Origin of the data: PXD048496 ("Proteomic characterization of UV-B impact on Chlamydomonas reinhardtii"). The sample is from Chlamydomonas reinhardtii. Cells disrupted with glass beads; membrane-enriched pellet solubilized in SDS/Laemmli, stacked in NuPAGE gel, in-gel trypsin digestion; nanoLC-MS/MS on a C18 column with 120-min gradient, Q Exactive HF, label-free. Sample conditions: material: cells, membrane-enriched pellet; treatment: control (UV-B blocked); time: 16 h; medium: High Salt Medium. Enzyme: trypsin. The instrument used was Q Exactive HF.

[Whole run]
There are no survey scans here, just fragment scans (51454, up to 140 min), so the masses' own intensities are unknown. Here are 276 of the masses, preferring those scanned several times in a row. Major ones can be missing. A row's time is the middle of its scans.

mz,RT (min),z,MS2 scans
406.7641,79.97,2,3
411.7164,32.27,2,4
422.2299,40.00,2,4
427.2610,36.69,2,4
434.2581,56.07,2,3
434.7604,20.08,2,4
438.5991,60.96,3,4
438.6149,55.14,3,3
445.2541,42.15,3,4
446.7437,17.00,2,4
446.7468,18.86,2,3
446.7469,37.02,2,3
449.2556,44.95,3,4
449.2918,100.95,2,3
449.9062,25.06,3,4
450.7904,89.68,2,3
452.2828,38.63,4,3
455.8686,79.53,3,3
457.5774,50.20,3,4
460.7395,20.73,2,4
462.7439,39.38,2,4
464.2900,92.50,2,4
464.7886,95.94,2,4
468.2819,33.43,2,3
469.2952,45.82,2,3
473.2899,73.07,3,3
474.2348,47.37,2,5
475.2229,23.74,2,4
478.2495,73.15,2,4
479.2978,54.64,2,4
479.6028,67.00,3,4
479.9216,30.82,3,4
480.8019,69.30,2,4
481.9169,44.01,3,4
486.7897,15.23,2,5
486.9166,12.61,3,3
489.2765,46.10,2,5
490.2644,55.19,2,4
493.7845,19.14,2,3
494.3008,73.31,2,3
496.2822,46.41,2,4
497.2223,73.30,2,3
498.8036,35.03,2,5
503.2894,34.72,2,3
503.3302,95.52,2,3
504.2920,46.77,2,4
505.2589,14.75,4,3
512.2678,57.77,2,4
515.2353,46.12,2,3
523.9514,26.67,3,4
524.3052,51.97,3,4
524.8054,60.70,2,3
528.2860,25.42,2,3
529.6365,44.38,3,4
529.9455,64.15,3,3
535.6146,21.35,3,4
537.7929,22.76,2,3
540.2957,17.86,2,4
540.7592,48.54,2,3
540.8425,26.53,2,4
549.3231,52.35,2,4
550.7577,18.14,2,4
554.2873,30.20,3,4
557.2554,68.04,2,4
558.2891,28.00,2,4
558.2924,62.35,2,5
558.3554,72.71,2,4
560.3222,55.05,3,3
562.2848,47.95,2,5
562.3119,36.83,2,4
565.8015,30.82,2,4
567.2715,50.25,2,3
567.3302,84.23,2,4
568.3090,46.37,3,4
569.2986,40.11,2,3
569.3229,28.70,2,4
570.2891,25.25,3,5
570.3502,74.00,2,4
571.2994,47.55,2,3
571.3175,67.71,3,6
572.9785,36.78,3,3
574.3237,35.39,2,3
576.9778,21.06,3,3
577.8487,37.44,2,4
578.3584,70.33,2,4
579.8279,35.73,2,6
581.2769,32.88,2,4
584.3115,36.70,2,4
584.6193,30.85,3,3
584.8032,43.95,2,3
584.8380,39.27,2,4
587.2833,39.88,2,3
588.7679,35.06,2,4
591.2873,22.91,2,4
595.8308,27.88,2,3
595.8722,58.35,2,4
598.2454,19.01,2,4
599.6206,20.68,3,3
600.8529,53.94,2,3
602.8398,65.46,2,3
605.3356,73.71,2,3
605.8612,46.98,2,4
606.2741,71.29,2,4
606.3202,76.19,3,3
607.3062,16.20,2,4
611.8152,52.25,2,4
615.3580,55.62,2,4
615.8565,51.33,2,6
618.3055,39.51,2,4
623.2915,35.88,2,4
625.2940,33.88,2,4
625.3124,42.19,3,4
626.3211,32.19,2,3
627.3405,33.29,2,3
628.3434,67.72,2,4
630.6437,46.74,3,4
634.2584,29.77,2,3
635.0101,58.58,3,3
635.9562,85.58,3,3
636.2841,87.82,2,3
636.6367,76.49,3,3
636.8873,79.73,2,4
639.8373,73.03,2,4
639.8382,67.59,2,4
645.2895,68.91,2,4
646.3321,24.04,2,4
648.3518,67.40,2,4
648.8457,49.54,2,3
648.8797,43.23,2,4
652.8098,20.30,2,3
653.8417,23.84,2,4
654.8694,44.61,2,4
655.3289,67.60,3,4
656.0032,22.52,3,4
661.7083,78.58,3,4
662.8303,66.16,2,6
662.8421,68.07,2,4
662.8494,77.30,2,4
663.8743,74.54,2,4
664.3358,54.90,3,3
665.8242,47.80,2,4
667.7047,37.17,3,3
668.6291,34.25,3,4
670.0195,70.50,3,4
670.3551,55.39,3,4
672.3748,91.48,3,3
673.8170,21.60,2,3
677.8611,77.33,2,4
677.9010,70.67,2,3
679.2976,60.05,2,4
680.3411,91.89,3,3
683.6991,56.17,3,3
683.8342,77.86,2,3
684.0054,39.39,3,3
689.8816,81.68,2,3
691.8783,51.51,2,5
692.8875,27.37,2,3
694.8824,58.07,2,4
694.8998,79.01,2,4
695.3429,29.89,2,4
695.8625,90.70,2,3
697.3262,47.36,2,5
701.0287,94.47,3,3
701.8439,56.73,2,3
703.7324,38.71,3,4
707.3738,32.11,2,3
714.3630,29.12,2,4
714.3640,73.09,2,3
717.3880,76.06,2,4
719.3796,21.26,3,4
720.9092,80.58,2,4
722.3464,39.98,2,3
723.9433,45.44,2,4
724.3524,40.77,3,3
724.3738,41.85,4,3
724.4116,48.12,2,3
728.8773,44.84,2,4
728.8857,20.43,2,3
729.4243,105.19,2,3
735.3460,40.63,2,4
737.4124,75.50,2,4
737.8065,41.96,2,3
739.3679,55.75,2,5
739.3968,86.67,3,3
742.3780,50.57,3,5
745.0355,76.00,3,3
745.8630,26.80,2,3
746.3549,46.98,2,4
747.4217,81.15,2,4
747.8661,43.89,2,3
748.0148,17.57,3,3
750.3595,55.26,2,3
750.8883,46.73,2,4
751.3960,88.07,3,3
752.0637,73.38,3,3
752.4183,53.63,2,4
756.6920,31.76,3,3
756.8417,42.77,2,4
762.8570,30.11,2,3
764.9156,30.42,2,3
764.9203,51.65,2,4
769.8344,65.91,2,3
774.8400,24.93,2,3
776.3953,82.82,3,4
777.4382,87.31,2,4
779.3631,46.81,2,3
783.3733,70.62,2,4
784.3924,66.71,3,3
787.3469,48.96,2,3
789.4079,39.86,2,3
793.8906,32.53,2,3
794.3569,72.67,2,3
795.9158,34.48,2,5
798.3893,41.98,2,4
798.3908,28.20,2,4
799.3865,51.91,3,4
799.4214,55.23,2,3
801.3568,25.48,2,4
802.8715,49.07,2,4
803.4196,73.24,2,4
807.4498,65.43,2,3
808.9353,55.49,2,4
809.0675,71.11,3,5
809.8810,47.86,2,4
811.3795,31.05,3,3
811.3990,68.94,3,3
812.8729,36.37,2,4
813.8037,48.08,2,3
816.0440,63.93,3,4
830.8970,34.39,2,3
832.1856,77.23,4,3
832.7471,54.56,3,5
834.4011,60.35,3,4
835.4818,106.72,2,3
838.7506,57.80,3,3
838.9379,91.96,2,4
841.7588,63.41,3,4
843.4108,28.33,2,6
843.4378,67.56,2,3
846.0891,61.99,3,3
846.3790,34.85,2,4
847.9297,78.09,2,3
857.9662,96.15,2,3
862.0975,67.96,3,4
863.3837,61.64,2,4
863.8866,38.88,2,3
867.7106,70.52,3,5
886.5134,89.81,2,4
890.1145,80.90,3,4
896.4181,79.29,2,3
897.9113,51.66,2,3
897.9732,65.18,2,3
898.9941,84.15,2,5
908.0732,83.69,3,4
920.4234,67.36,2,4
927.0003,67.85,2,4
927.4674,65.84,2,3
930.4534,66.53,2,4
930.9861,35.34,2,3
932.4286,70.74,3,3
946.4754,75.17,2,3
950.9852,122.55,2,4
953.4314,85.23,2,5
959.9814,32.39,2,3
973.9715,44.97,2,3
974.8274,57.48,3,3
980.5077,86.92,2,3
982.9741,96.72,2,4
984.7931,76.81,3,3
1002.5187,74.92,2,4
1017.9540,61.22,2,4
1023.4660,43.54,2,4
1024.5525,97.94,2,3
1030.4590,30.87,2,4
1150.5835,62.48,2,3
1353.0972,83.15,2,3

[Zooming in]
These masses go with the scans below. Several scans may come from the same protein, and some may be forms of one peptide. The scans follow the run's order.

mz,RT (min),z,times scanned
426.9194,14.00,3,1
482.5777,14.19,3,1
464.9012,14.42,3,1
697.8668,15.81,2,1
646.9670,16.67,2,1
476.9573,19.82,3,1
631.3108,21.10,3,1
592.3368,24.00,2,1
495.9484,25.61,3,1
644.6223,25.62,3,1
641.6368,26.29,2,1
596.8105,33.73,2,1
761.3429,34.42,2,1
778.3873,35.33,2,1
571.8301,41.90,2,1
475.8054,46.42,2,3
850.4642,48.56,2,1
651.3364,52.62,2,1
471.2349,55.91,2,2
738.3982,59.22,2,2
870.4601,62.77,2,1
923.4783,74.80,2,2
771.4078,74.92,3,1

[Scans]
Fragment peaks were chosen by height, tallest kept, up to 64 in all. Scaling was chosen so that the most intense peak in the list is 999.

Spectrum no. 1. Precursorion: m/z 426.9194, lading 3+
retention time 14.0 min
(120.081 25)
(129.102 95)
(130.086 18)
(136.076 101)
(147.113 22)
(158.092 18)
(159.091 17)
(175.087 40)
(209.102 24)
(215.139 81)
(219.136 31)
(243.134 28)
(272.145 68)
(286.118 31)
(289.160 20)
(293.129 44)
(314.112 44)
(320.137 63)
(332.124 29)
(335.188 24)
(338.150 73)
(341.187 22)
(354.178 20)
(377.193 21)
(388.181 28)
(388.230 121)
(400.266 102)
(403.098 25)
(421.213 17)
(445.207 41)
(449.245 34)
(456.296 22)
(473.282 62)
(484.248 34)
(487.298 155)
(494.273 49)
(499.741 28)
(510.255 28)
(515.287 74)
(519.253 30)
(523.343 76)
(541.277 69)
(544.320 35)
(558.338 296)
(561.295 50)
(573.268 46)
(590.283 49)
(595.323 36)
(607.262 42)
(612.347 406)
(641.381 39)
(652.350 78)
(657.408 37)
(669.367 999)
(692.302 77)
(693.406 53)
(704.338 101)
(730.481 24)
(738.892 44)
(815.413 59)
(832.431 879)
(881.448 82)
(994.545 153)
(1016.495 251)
Peak annotations: y2 = 289.160, y3 = 388.230, y4 = 487.298, y5 = 558.338, y6 = 657.408, y1-NH3 = 158.092, Imm-W = 159.091
Best match: LKHGWVAVVNR
Certainty: 0.90
Source protein: Dynamin-related GTPase (CHLRE_05g245950v5, A0A2K3DS62)

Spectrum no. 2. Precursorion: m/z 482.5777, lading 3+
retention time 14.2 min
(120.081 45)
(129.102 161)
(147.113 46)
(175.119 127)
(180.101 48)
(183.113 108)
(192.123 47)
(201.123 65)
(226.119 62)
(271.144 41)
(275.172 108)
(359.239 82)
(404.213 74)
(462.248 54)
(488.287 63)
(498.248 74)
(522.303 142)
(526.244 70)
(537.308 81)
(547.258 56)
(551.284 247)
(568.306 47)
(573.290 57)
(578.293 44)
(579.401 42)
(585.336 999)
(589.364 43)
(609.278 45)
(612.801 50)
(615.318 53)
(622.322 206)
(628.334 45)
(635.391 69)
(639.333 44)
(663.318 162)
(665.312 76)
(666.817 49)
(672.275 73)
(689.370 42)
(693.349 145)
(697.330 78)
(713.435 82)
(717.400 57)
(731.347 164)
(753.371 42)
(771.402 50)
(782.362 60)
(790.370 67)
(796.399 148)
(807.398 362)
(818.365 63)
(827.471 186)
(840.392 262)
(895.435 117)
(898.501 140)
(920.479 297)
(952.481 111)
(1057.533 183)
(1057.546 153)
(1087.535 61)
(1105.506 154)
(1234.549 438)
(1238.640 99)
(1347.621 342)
Peak annotations: y1 = 147.113, y3 = 275.172, y4 = 404.213, y5 = 551.284, y6 = 622.322, y7 = 693.349, y8 = 807.398, y9 = 920.479, y10 = 1057.546, y12^2 = 666.817, b4 = 526.244, b5 = 639.333, b6 = 753.371, b8 = 895.435, y1-H2O = 129.102, y2-NH3 = 201.123, y8-NH3 = 790.370, b4-CH4SO = 462.248, b6-CH4SO = 689.370, a4 = 498.248, Imm-F = 120.081
Best match: IM(ox)QHLNAAFEGAK
Certainty: 0.99
Source protein: 2-oxoglutarate dehydrogenase, mitochondrial (CHLRE_12g537200v5, A0A2K3D581)

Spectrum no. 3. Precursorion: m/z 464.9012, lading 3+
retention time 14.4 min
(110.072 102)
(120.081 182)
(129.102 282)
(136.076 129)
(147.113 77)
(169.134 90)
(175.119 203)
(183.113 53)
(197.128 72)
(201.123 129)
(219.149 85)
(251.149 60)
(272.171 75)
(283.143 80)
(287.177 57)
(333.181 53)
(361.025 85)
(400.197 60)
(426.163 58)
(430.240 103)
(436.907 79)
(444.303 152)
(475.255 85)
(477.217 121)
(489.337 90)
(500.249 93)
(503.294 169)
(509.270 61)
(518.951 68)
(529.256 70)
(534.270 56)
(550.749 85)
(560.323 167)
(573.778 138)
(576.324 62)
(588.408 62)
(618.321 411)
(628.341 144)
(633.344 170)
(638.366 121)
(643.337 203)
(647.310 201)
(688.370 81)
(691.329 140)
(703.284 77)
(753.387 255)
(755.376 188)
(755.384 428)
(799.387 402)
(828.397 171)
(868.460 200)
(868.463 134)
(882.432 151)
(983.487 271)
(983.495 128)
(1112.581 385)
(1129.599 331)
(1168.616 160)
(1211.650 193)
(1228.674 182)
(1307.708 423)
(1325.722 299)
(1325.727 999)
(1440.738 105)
Peak annotations: y1 = 147.113, y4 = 503.294, y5 = 618.321, y6 = 755.376, y7 = 868.463, y8 = 983.487, y9^2 = 573.778, y10^2 = 647.310, y1-H2O = 129.102, a2 = 219.149, Imm-H = 110.072, Imm-F = 120.081, Imm-Y = 136.076
Best match: VFYDLHDAREK
Certainty: 0.99
Source protein: 2-oxoglutarate dehydrogenase, mitochondrial (CHLRE_12g537200v5, A0A2K3D581)

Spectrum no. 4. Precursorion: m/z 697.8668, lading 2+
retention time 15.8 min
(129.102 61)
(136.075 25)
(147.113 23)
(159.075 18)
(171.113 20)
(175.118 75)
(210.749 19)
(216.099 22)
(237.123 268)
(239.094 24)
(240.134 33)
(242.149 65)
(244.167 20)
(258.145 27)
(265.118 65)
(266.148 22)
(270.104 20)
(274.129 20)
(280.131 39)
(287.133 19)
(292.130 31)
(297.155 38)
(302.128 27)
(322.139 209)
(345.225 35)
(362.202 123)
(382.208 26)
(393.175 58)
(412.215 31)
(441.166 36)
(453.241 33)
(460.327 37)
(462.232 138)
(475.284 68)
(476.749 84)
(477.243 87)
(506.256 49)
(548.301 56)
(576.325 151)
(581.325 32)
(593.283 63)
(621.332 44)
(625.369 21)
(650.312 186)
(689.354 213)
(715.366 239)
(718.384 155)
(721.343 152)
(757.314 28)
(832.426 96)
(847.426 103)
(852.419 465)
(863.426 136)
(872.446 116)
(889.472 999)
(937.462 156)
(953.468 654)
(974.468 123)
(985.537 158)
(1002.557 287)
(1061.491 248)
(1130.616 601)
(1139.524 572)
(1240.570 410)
Peak annotations: y1 = 147.113, y3 = 362.202, y4 = 475.284, y5 = 576.325, y8 = 889.472, y9 = 1002.557, y11 = 1130.616, b2 = 265.118, b3 = 322.139, b4 = 393.175, b5 = 506.256, y1-H2O = 129.102, y2-NH3 = 258.145, y8-NH3 = 872.446, y9-NH3 = 985.537, a2 = 237.123, parent-NH3^2 = 689.354, internal IG = 171.113, internal SQ = 216.099, internal GAI = 242.149, internal YGA = 292.130, Imm-Y = 136.075
Best match: TYGAIGQQTLSQK
Certainty: 0.99
Source protein: Uncharacterized protein (CHLRE_06g261900v5, A8HXB8)
Probable second peptide in the scan: GVTGETYNIGTER, charge 2, m/z 698.84; its peaks: y1 = 175.118, y4 = 462.232, y7 = 852.419, y8 = 953.468, y10 = 1139.524, y11 = 1240.570

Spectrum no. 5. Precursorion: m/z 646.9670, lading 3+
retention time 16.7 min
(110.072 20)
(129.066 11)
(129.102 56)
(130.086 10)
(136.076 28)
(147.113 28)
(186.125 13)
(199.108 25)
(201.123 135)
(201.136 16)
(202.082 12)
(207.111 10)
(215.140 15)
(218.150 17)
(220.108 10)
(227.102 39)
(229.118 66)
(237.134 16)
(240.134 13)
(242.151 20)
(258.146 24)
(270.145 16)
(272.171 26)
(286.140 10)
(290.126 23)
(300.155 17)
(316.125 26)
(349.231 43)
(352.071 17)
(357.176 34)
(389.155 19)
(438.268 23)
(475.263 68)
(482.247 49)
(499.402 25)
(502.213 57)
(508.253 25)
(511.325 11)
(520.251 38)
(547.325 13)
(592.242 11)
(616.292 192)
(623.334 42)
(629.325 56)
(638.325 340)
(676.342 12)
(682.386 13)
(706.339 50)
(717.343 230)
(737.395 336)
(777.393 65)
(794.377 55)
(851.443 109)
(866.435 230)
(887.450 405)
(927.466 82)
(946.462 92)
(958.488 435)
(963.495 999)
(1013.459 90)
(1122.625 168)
Peak annotations: y4 = 475.263, y5 = 638.325, y6 = 737.395, y7 = 866.435, y8 = 963.495, y8^2 = 482.247, b2 = 129.066, y8-NH3 = 946.462, internal PE-CO = 199.108, internal EV-CO = 201.123, internal SN = 202.082, internal PE = 227.102, internal EV = 229.118, Imm-Y = 136.076
Best match: GAQDDM(ox)DKVPEVYSNVR
Certainty: 0.90
Source protein: FAD-binding domain-containing protein (CHLRE_11g468350v5, A0A2K3D846)

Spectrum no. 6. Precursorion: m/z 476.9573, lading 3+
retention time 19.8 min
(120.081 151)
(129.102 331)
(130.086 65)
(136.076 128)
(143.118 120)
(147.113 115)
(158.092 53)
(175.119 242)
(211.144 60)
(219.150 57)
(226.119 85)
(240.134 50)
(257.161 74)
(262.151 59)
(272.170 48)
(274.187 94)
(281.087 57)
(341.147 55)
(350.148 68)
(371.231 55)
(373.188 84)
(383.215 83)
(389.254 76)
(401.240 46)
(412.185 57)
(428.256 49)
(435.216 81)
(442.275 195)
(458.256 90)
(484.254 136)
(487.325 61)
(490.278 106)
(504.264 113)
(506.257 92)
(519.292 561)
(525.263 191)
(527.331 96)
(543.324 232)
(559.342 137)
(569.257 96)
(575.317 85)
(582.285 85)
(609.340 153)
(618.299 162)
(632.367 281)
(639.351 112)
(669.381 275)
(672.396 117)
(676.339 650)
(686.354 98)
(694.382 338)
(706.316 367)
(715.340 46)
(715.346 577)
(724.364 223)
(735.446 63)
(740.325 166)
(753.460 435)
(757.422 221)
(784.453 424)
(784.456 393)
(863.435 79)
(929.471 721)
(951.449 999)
Peak annotations: y1 = 147.113, y4 = 519.292, y5 = 632.367, b3 = 371.231, b4 = 442.275, b6 = 669.381, y1-H2O = 129.102, y1-NH3 = 130.086, y2-H2O = 257.161, Imm-F = 120.081
Best match: LKEAINKLPFQK
Certainty: 0.90
Source protein: Dynamin-related GTPase (CHLRE_05g245950v5, A0A2K3DS62)

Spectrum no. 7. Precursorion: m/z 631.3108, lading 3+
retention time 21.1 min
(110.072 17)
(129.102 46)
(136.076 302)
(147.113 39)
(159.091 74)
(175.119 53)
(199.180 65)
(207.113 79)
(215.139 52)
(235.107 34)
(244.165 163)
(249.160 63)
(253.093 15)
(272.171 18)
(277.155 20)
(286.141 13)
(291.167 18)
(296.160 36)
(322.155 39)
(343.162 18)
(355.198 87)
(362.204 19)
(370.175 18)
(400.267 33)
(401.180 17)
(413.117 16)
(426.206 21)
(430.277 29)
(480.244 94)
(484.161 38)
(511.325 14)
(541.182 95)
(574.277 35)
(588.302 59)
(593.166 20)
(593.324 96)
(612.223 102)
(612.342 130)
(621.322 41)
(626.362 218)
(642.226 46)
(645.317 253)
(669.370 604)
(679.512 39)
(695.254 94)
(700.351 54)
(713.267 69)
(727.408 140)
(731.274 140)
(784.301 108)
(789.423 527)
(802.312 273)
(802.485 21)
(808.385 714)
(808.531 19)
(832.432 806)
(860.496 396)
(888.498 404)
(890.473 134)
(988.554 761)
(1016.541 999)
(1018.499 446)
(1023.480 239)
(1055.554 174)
Peak annotations: y1 = 175.119, y4 = 430.277, y7 = 727.408, y10 = 1055.554, y12^2 = 621.322, y14^2 = 700.351, y16^2 = 808.385, b2 = 277.155, y6-H2O = 612.342, y7-H2O^2 = 355.198, a2 = 249.160, Imm-Y = 136.076
Best match: YLSESAADGRDPAEALAR
Certainty: 0.90
Source protein: RNA helicase (CHLRE_02g118300v5, A8JGT1)
Probable second peptide in the scan: IIEVYGPEASGK, charge 2, m/z 631.83; its peaks: y1 = 147.113, y3 = 291.167, y4 = 362.204, y6 = 588.302, y7 = 645.317

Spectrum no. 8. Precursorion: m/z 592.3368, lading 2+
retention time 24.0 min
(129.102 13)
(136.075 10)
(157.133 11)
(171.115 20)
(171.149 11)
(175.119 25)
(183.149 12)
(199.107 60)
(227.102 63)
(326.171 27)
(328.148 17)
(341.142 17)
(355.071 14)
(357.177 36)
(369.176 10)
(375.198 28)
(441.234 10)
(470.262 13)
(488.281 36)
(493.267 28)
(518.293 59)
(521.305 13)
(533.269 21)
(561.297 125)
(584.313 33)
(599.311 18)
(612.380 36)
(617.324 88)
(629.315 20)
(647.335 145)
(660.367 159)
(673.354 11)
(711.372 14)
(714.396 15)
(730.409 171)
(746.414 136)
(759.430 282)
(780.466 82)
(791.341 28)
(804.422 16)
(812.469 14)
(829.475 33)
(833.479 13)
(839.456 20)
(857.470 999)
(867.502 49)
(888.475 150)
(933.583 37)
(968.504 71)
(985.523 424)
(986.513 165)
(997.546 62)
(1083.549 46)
Peak annotations: y1 = 175.119, y5 = 561.297, y6 = 660.367, y7 = 759.430, y8 = 888.475, y9 = 985.523, y9^2 = 493.267, y9-NH3 = 968.504, a2 = 171.149, internal VPE = 326.171
Best match: VVPEVVGVTER
Certainty: 0.99
Source protein: Iar1 InvA related Kinesin (iar1, Q7X931)
Probable second peptide in the scan: LDQVIELNGGK, charge 2, m/z 593.33; its peaks: b3 = 357.177, y4 = 375.198, y5 = 488.281, y6 = 617.324, y7 = 730.409, y8 = 829.475

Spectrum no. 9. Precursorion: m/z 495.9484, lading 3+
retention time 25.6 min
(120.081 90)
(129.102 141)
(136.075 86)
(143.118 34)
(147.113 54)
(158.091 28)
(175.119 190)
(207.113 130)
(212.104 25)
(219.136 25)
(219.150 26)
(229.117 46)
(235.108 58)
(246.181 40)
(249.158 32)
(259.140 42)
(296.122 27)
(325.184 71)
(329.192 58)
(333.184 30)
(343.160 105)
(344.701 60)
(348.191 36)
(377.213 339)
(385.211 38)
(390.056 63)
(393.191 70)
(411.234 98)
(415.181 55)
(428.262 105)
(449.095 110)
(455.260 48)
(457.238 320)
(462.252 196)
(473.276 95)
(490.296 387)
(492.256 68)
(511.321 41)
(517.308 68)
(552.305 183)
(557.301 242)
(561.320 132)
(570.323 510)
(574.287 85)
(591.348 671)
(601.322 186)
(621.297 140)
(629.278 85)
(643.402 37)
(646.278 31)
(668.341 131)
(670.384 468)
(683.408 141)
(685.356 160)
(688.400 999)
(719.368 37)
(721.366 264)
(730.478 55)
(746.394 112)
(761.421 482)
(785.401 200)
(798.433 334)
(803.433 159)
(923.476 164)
Peak annotations: y1 = 175.119, y3 = 377.213, y4 = 490.296, y5 = 591.348, y6 = 688.400, y6^2 = 344.701, y7 = 803.433, b4 = 457.238, b5 = 570.323, b6 = 683.408, b7 = 798.433, y1-NH3 = 158.091, y2-NH3 = 259.140, y4-NH3 = 473.276, y6-H2O = 670.384, b3-NH3 = 325.184, b5-H2O = 552.305, internal DL = 229.117, internal NDL = 343.160
Best match: KVNDLIDPTITTR
Certainty: 0.99
Source protein: Uncharacterized protein (CHLRE_12g510850v5, A8IKQ9)

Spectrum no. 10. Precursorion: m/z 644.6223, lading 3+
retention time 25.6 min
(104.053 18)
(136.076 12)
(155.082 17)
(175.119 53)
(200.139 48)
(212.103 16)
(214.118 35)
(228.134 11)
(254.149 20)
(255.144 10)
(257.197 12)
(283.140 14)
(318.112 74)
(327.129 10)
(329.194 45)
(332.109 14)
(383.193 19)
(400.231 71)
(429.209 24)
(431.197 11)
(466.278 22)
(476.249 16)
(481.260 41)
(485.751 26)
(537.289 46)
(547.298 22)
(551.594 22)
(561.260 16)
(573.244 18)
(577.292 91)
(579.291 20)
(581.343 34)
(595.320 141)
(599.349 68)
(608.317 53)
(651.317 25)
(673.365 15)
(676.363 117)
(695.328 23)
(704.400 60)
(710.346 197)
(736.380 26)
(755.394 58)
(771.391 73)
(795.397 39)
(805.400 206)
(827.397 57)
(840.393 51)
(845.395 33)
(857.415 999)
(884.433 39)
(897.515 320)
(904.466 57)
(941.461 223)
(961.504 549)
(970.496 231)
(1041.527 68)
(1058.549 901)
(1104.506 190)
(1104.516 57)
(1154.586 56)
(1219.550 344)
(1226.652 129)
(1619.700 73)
Peak annotations: y1 = 175.119, y3 = 329.194, y4 = 400.231, y5 = 537.289, y6 = 608.317, y7 = 755.394, y8 = 884.433, y9 = 941.461, y10 = 1104.516, y11 = 1219.550, y13^2 = 695.328, b3 = 332.109, Imm-Y = 136.076
Best match: TDDPNAVDYGEFAHAPGR
Certainty: 0.99
Source protein: Dynamin-related GTPase (CHLRE_05g245950v5, A0A2K3DS62)
Probable second peptide in the scan: NLPGVEVTSVDR, charge 2, m/z 643.34; its peaks: b2 = 228.134, y4 = 476.249, y5 = 577.292, y6 = 676.363, y7 = 805.400, y10 = 1058.549

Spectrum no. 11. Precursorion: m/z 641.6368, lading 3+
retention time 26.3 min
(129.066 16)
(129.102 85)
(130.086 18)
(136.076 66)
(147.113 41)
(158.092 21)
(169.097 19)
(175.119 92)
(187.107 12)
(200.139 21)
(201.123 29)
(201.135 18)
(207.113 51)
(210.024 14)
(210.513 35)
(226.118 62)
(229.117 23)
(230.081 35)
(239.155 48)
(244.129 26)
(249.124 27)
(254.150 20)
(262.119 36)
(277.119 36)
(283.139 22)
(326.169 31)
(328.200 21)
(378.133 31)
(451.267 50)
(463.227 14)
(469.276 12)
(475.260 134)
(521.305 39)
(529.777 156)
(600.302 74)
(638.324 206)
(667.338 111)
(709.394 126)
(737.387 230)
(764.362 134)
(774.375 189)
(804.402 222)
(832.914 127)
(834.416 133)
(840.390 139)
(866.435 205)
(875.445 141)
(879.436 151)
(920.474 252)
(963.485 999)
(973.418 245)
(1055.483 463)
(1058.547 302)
Against scan 5, this peptide measures about 15.99 Da lighter. Recurring here: scan 5's b2, y4, y5, y6, y7 and y8.
Peak annotations: y1 = 175.119, y4 = 475.260, y5 = 638.324, y6 = 737.387, y7 = 866.435, y8 = 963.485, b2 = 129.066, y1-NH3 = 158.092, internal VPE = 326.169, Imm-Y = 136.076
Best match: GAQDDMDKVPEVYSNVR
Certainty: 0.90
Source protein: FAD-binding domain-containing protein (CHLRE_11g468350v5, A0A2K3D846)

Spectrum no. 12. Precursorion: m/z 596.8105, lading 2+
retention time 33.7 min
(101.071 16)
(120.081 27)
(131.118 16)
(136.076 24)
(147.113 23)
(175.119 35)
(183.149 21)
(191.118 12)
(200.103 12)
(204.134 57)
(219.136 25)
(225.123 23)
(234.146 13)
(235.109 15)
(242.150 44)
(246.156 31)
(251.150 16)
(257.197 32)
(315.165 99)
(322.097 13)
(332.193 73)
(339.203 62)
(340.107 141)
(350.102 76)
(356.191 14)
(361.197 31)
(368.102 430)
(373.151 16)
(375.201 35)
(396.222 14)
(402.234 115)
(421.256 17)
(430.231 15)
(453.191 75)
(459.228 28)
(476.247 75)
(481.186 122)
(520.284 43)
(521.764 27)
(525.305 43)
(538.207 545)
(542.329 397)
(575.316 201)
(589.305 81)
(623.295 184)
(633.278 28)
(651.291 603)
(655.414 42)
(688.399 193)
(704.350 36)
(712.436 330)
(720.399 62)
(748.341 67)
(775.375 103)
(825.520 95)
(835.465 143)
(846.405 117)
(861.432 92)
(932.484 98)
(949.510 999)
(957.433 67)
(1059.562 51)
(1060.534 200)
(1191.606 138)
Peak annotations: y1 = 147.113, y2 = 204.134, y3 = 332.193, y5 = 542.329, y6 = 655.414, y7 = 712.436, y8 = 825.520, y10^2 = 525.305, b3 = 368.102, b4 = 481.186, b5 = 538.207, b6 = 651.291, b7 = 748.341, b8 = 861.432, y3-NH3 = 315.165, b6-H2O = 633.278, a3 = 340.107, a4 = 453.191, a6 = 623.295, internal IQ = 242.150, internal HL = 251.150, internal PIQ = 339.203, internal PIQG = 396.222, internal HLGL = 421.256, Imm-Q = 101.071
Best match: C(pyrocam)SHLGLPIQGK
Certainty: 0.75
Source protein: Uncharacterized protein (CHLRE_02g093650v5, A8I9I9), if the peptide is right

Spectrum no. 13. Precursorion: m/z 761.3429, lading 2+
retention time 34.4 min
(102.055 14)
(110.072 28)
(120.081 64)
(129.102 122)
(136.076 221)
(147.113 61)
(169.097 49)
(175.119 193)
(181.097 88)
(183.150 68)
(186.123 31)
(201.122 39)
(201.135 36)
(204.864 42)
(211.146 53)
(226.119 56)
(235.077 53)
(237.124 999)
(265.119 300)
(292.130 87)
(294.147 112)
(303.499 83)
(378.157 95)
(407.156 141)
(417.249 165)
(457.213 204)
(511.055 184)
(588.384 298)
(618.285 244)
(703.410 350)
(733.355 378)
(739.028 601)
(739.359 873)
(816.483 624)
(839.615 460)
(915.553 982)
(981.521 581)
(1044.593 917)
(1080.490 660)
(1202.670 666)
Peak annotations: y1 = 147.113, y2 = 294.147, y3 = 457.213, b2 = 265.119, y1-H2O = 129.102, y9-CH4SO = 1080.490, a2 = 237.124, Imm-E = 102.055, Imm-Y = 136.076
Best match: TYLDTDLENYM(ox)K
Certainty: 0.90
Source protein: Chromatin target of PRMT1 protein C-terminal domain-containing protein (CHLRE_13g577900v5, A8HTG7)

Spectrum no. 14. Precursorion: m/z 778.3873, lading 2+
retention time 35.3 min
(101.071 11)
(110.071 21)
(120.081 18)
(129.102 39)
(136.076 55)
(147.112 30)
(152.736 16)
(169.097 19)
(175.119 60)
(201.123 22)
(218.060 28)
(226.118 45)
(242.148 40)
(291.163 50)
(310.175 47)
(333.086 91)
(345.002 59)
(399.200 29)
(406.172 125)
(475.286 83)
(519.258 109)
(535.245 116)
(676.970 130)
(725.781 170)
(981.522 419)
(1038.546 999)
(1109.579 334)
Peak annotations: y1 = 175.119, y9 = 981.522, y10 = 1038.546, y11 = 1109.579, b2 = 218.060, b3 = 333.086, internal AP = 169.097, internal AGP = 226.118, internal LAG = 242.148
Best match: GC(cam)DLAGPEAPLAEVR via the M+1 peak
Certainty: 0.85
Source protein: Potassium channel tetramerisation-type BTB domain-containing protein (CHLRE_16g679876v5, A0A2K3CU14)

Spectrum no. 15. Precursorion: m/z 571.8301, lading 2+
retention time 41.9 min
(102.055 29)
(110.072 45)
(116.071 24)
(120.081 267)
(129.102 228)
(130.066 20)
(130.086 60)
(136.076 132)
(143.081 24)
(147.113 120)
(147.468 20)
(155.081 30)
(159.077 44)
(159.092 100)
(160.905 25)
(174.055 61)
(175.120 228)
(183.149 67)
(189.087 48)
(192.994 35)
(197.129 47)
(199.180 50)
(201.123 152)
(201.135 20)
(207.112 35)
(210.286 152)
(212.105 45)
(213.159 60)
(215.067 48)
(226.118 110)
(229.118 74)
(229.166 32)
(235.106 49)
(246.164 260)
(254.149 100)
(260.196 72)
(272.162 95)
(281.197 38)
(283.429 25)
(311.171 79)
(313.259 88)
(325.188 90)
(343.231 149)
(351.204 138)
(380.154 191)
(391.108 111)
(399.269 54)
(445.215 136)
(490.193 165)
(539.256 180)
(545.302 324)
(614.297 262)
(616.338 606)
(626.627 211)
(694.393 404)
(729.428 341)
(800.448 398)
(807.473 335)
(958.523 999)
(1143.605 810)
Peak annotations: y1 = 175.120, y5 = 545.302, y6 = 616.338, y7 = 729.428, y8 = 800.448, y10 = 958.523, b3 = 272.162, b3-H2O = 254.149, b4-H2O = 325.188, Imm-E = 102.055
Best match: ALSAALAGLEAR
Certainty: 0.99
Source protein: Uncharacterized protein (CHLRE_09g395621v5, A8J0D6)

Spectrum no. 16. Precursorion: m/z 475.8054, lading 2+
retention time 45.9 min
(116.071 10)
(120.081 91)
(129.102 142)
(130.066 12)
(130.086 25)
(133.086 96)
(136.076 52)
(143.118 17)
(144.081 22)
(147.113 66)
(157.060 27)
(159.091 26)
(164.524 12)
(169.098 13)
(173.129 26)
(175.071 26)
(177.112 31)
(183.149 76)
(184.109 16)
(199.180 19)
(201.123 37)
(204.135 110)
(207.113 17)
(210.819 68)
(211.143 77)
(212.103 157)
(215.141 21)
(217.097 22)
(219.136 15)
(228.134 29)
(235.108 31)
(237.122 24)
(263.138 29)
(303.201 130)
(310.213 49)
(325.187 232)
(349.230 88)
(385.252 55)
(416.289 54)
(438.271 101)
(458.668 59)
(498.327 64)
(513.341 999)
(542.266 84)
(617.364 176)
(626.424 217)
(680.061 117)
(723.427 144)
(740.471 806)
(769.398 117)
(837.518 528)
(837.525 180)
Peak annotations: y1 = 147.113, y2 = 204.135, y3 = 303.201, y4 = 416.289, y5 = 513.341, y6 = 626.424, y7 = 740.471, y8 = 837.518, b2 = 211.143, b3 = 325.187, b4 = 438.271, y1-H2O = 129.102, y1-NH3 = 130.086, a2 = 183.149, internal PN-CO = 184.109, internal PN = 212.103, internal NL = 228.134, internal PLV = 310.213
Best match: LPNLPLVGK
Certainty: 0.99
Source protein: Uncharacterized protein (CHLRE_02g093650v5, A8I9I9)

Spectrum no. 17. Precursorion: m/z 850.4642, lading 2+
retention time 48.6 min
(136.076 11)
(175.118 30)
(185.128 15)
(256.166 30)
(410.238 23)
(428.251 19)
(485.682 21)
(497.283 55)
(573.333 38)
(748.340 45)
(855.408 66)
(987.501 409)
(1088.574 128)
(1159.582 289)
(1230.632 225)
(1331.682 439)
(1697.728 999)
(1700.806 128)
Peak annotations: y1 = 175.118, y5 = 573.333, y9 = 987.501, y10 = 1088.574, y11 = 1159.582, y12 = 1230.632, y13 = 1331.682, b2 = 185.128, b3 = 256.166
Best match: LAAITAATPTSELGLDR
Certainty: 0.99
Source protein: RNA helicase (CHLRE_02g118300v5, A8JGT1)

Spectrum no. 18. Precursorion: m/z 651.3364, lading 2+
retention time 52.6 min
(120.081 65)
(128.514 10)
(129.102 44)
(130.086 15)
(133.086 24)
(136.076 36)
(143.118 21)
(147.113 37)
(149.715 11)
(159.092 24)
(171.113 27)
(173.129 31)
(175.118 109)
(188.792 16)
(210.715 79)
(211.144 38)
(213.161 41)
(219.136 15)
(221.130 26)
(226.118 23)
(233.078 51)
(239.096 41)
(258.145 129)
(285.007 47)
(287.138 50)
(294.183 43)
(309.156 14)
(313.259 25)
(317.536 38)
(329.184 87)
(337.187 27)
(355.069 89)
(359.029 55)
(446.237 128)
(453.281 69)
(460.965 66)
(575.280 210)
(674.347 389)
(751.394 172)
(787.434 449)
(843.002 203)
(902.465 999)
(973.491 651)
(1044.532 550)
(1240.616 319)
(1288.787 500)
Peak annotations: y1 = 175.118, y4 = 446.237, y5 = 575.280, y6 = 674.347, y7 = 787.434, y8 = 902.465, y9 = 973.491, y10 = 1044.532, b3 = 258.145, b4 = 329.184, y2-NH3 = 287.138, internal GL-CO = 143.118, internal GL = 171.113, internal LV = 213.161
Best match: SGLAADLVEAAER
Certainty: 0.99
Source protein: FAD-binding domain-containing protein (CHLRE_11g468350v5, A0A2K3D846)

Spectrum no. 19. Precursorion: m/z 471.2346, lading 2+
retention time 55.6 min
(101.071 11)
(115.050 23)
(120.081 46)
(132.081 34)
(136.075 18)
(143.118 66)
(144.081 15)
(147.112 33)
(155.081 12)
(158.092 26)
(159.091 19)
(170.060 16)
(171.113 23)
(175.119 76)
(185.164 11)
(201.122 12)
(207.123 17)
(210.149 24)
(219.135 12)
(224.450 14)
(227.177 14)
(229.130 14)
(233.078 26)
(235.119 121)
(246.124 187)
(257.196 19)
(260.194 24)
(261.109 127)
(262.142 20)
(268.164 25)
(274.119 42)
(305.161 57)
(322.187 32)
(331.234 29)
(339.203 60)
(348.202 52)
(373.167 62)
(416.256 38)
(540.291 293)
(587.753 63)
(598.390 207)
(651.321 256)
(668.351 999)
Peak annotations: y1 = 175.119, y2 = 322.187, y4 = 540.291, y5 = 668.351, b2 = 274.119, y1-NH3 = 158.092, y2-NH3 = 305.161, y5-NH3 = 651.321, a2 = 246.124, Imm-Q = 101.071, Imm-F = 120.081, Imm-W = 159.091
Best match: SWQAFFR
Certainty: 0.95
Source protein: 2-oxoglutarate dehydrogenase, mitochondrial (CHLRE_12g537200v5, A0A2K3D581)

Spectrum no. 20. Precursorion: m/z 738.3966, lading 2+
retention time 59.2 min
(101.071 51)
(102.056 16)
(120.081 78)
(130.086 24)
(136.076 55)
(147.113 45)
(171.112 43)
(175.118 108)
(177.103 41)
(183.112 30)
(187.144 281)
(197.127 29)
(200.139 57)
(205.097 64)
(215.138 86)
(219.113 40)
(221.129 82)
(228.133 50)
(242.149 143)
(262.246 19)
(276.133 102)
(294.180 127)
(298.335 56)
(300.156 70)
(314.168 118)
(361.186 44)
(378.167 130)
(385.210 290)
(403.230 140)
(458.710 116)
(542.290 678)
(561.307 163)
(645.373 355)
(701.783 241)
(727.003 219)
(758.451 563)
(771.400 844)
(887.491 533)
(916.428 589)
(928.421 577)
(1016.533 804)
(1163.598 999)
Peak annotations: y1 = 175.118, y7 = 758.451, y8 = 887.491, y9 = 1016.533, y10 = 1163.598, b3 = 242.149, a2 = 101.071, internal ELG = 300.156, internal AIAF = 403.230, Imm-E = 102.056, Imm-F = 120.081
Best match: GAIAFEELGLTAQR
Certainty: 0.99
Source protein: FAD-binding domain-containing protein (CHLRE_11g468350v5, A0A2K3D846)

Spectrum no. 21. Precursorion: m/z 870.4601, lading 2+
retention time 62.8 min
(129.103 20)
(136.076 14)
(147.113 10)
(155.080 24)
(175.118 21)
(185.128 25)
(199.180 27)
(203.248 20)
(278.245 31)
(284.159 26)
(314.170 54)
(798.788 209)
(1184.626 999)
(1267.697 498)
Peak annotations: y1 = 175.118, y11 = 1184.626, b2 = 185.128, b3 = 314.170
Best match: ALELEPDSADVLALQR
Certainty: 0.90
Source protein: peptidylprolyl isomerase (CHLRE_09g398067v5, A0A2K3DES1)

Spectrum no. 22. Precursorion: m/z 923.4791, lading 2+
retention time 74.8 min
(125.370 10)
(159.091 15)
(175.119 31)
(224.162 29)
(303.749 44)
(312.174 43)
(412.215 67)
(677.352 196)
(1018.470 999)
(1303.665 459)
Peak annotations: y1 = 175.119, y2 = 312.174, y5 = 677.352, y8 = 1018.470, y11 = 1303.665, b5-H2O = 412.215
Best match: STGLAITALPEDFAFHR
Certainty: 0.90
Source protein: 2-oxoglutarate dehydrogenase, mitochondrial (CHLRE_12g537200v5, A0A2K3D581)

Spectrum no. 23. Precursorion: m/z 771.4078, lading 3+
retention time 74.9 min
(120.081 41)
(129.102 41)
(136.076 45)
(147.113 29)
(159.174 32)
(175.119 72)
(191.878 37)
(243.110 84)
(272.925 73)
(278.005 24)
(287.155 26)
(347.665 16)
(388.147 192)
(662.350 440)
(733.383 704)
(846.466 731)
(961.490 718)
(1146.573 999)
Peak annotations: y1 = 175.119, y6 = 662.350, y7 = 733.383, y8 = 846.466, y9 = 961.490, y11 = 1146.573, b4 = 388.147
Best match: SDNAIILAVTPANADLATSDALR
Certainty: 0.90
Source protein: Dynamin-related GTPase (CHLRE_05g245950v5, A0A2K3DS62)

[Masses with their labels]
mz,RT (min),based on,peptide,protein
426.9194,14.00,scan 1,LKHGWVAVVNR,Dynamin-related GTPase (A0A2K3DS62)
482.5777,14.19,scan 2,IM(ox)QHLNAAFEGAK,"2-oxoglutarate dehydrogenase, mitochondrial (A0A2K3D581)"
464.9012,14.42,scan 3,VFYDLHDAREK,"2-oxoglutarate dehydrogenase, mitochondrial (A0A2K3D581)"
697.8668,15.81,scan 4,TYGAIGQQTLSQK,Uncharacterized protein (A8HXB8)
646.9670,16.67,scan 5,GAQDDM(ox)DKVPEVYSNVR,FAD-binding domain-containing protein (A0A2K3D846)
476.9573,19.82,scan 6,LKEAINKLPFQK,Dynamin-related GTPase (A0A2K3DS62)
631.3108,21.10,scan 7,YLSESAADGRDPAEALAR,RNA helicase (A8JGT1)
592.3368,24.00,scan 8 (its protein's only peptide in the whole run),VVPEVVGVTER,iar1 (rests on one peptide)
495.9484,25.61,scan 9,KVNDLIDPTITTR,Uncharacterized protein (A8IKQ9)
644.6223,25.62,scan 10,TDDPNAVDYGEFAHAPGR,Dynamin-related GTPase (A0A2K3DS62)
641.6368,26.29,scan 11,GAQDDMDKVPEVYSNVR,FAD-binding domain-containing protein (A0A2K3D846)
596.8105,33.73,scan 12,C(pyrocam)SHLGLPIQGK (uncertain),"Uncharacterized protein (A8I9I9), if the peptide is right"
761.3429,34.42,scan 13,TYLDTDLENYM(ox)K,Chromatin target of PRMT1 protein C-terminal domain-containing protein (A8HTG7)
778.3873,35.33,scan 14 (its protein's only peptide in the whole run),GC(cam)DLAGPEAPLAEVR via the M+1 peak,Potassium channel tetramerisation-type BTB domain-containing protein (A0A2K3CU14) (rests on one peptide)
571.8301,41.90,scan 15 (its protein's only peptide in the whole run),ALSAALAGLEAR,Uncharacterized protein (A8J0D6) (rests on one peptide)
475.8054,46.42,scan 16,LPNLPLVGK,Uncharacterized protein (A8I9I9)
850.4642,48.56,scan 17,LAAITAATPTSELGLDR,RNA helicase (A8JGT1)
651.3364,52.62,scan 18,SGLAADLVEAAER,FAD-binding domain-containing protein (A0A2K3D846)
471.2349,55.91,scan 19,SWQAFFR,"2-oxoglutarate dehydrogenase, mitochondrial (A0A2K3D581)"
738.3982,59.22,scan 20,GAIAFEELGLTAQR,FAD-binding domain-containing protein (A0A2K3D846)
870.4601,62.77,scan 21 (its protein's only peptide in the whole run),ALELEPDSADVLALQR,peptidylprolyl isomerase (A0A2K3DES1) (rests on one peptide)
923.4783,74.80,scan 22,STGLAITALPEDFAFHR,"2-oxoglutarate dehydrogenase, mitochondrial (A0A2K3D581)"
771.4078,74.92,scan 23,SDNAIILAVTPANADLATSDALR,Dynamin-related GTPase (A0A2K3DS62)

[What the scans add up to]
- Scans 1, 6, 10 and 23: 4 peptides of Dynamin-related GTPase (CHLRE_05g245950v5, A0A2K3DS62). These scans cover residues 78-95, 175-197, 236-246 and 370-381 of its 628 residues.
- Scans 2, 3, 19 and 22: 4 peptides of 2-oxoglutarate dehydrogenase, mitochondrial (CHLRE_12g537200v5, A0A2K3D581). These scans cover residues 80-86, 559-571, 609-625 and 923-933 of its 1042 residues.
- Scans 5, 11, 18 and 20: 3 peptides of FAD-binding domain-containing protein (CHLRE_11g468350v5, A0A2K3D846). These scans cover residues 155-168, 206-218 and 483-499 of its 613 residues.
- Scans 7 and 17: 2 peptides of RNA helicase (CHLRE_02g118300v5, A8JGT1). These scans cover residues 92-108 and 523-540 of its 737 residues.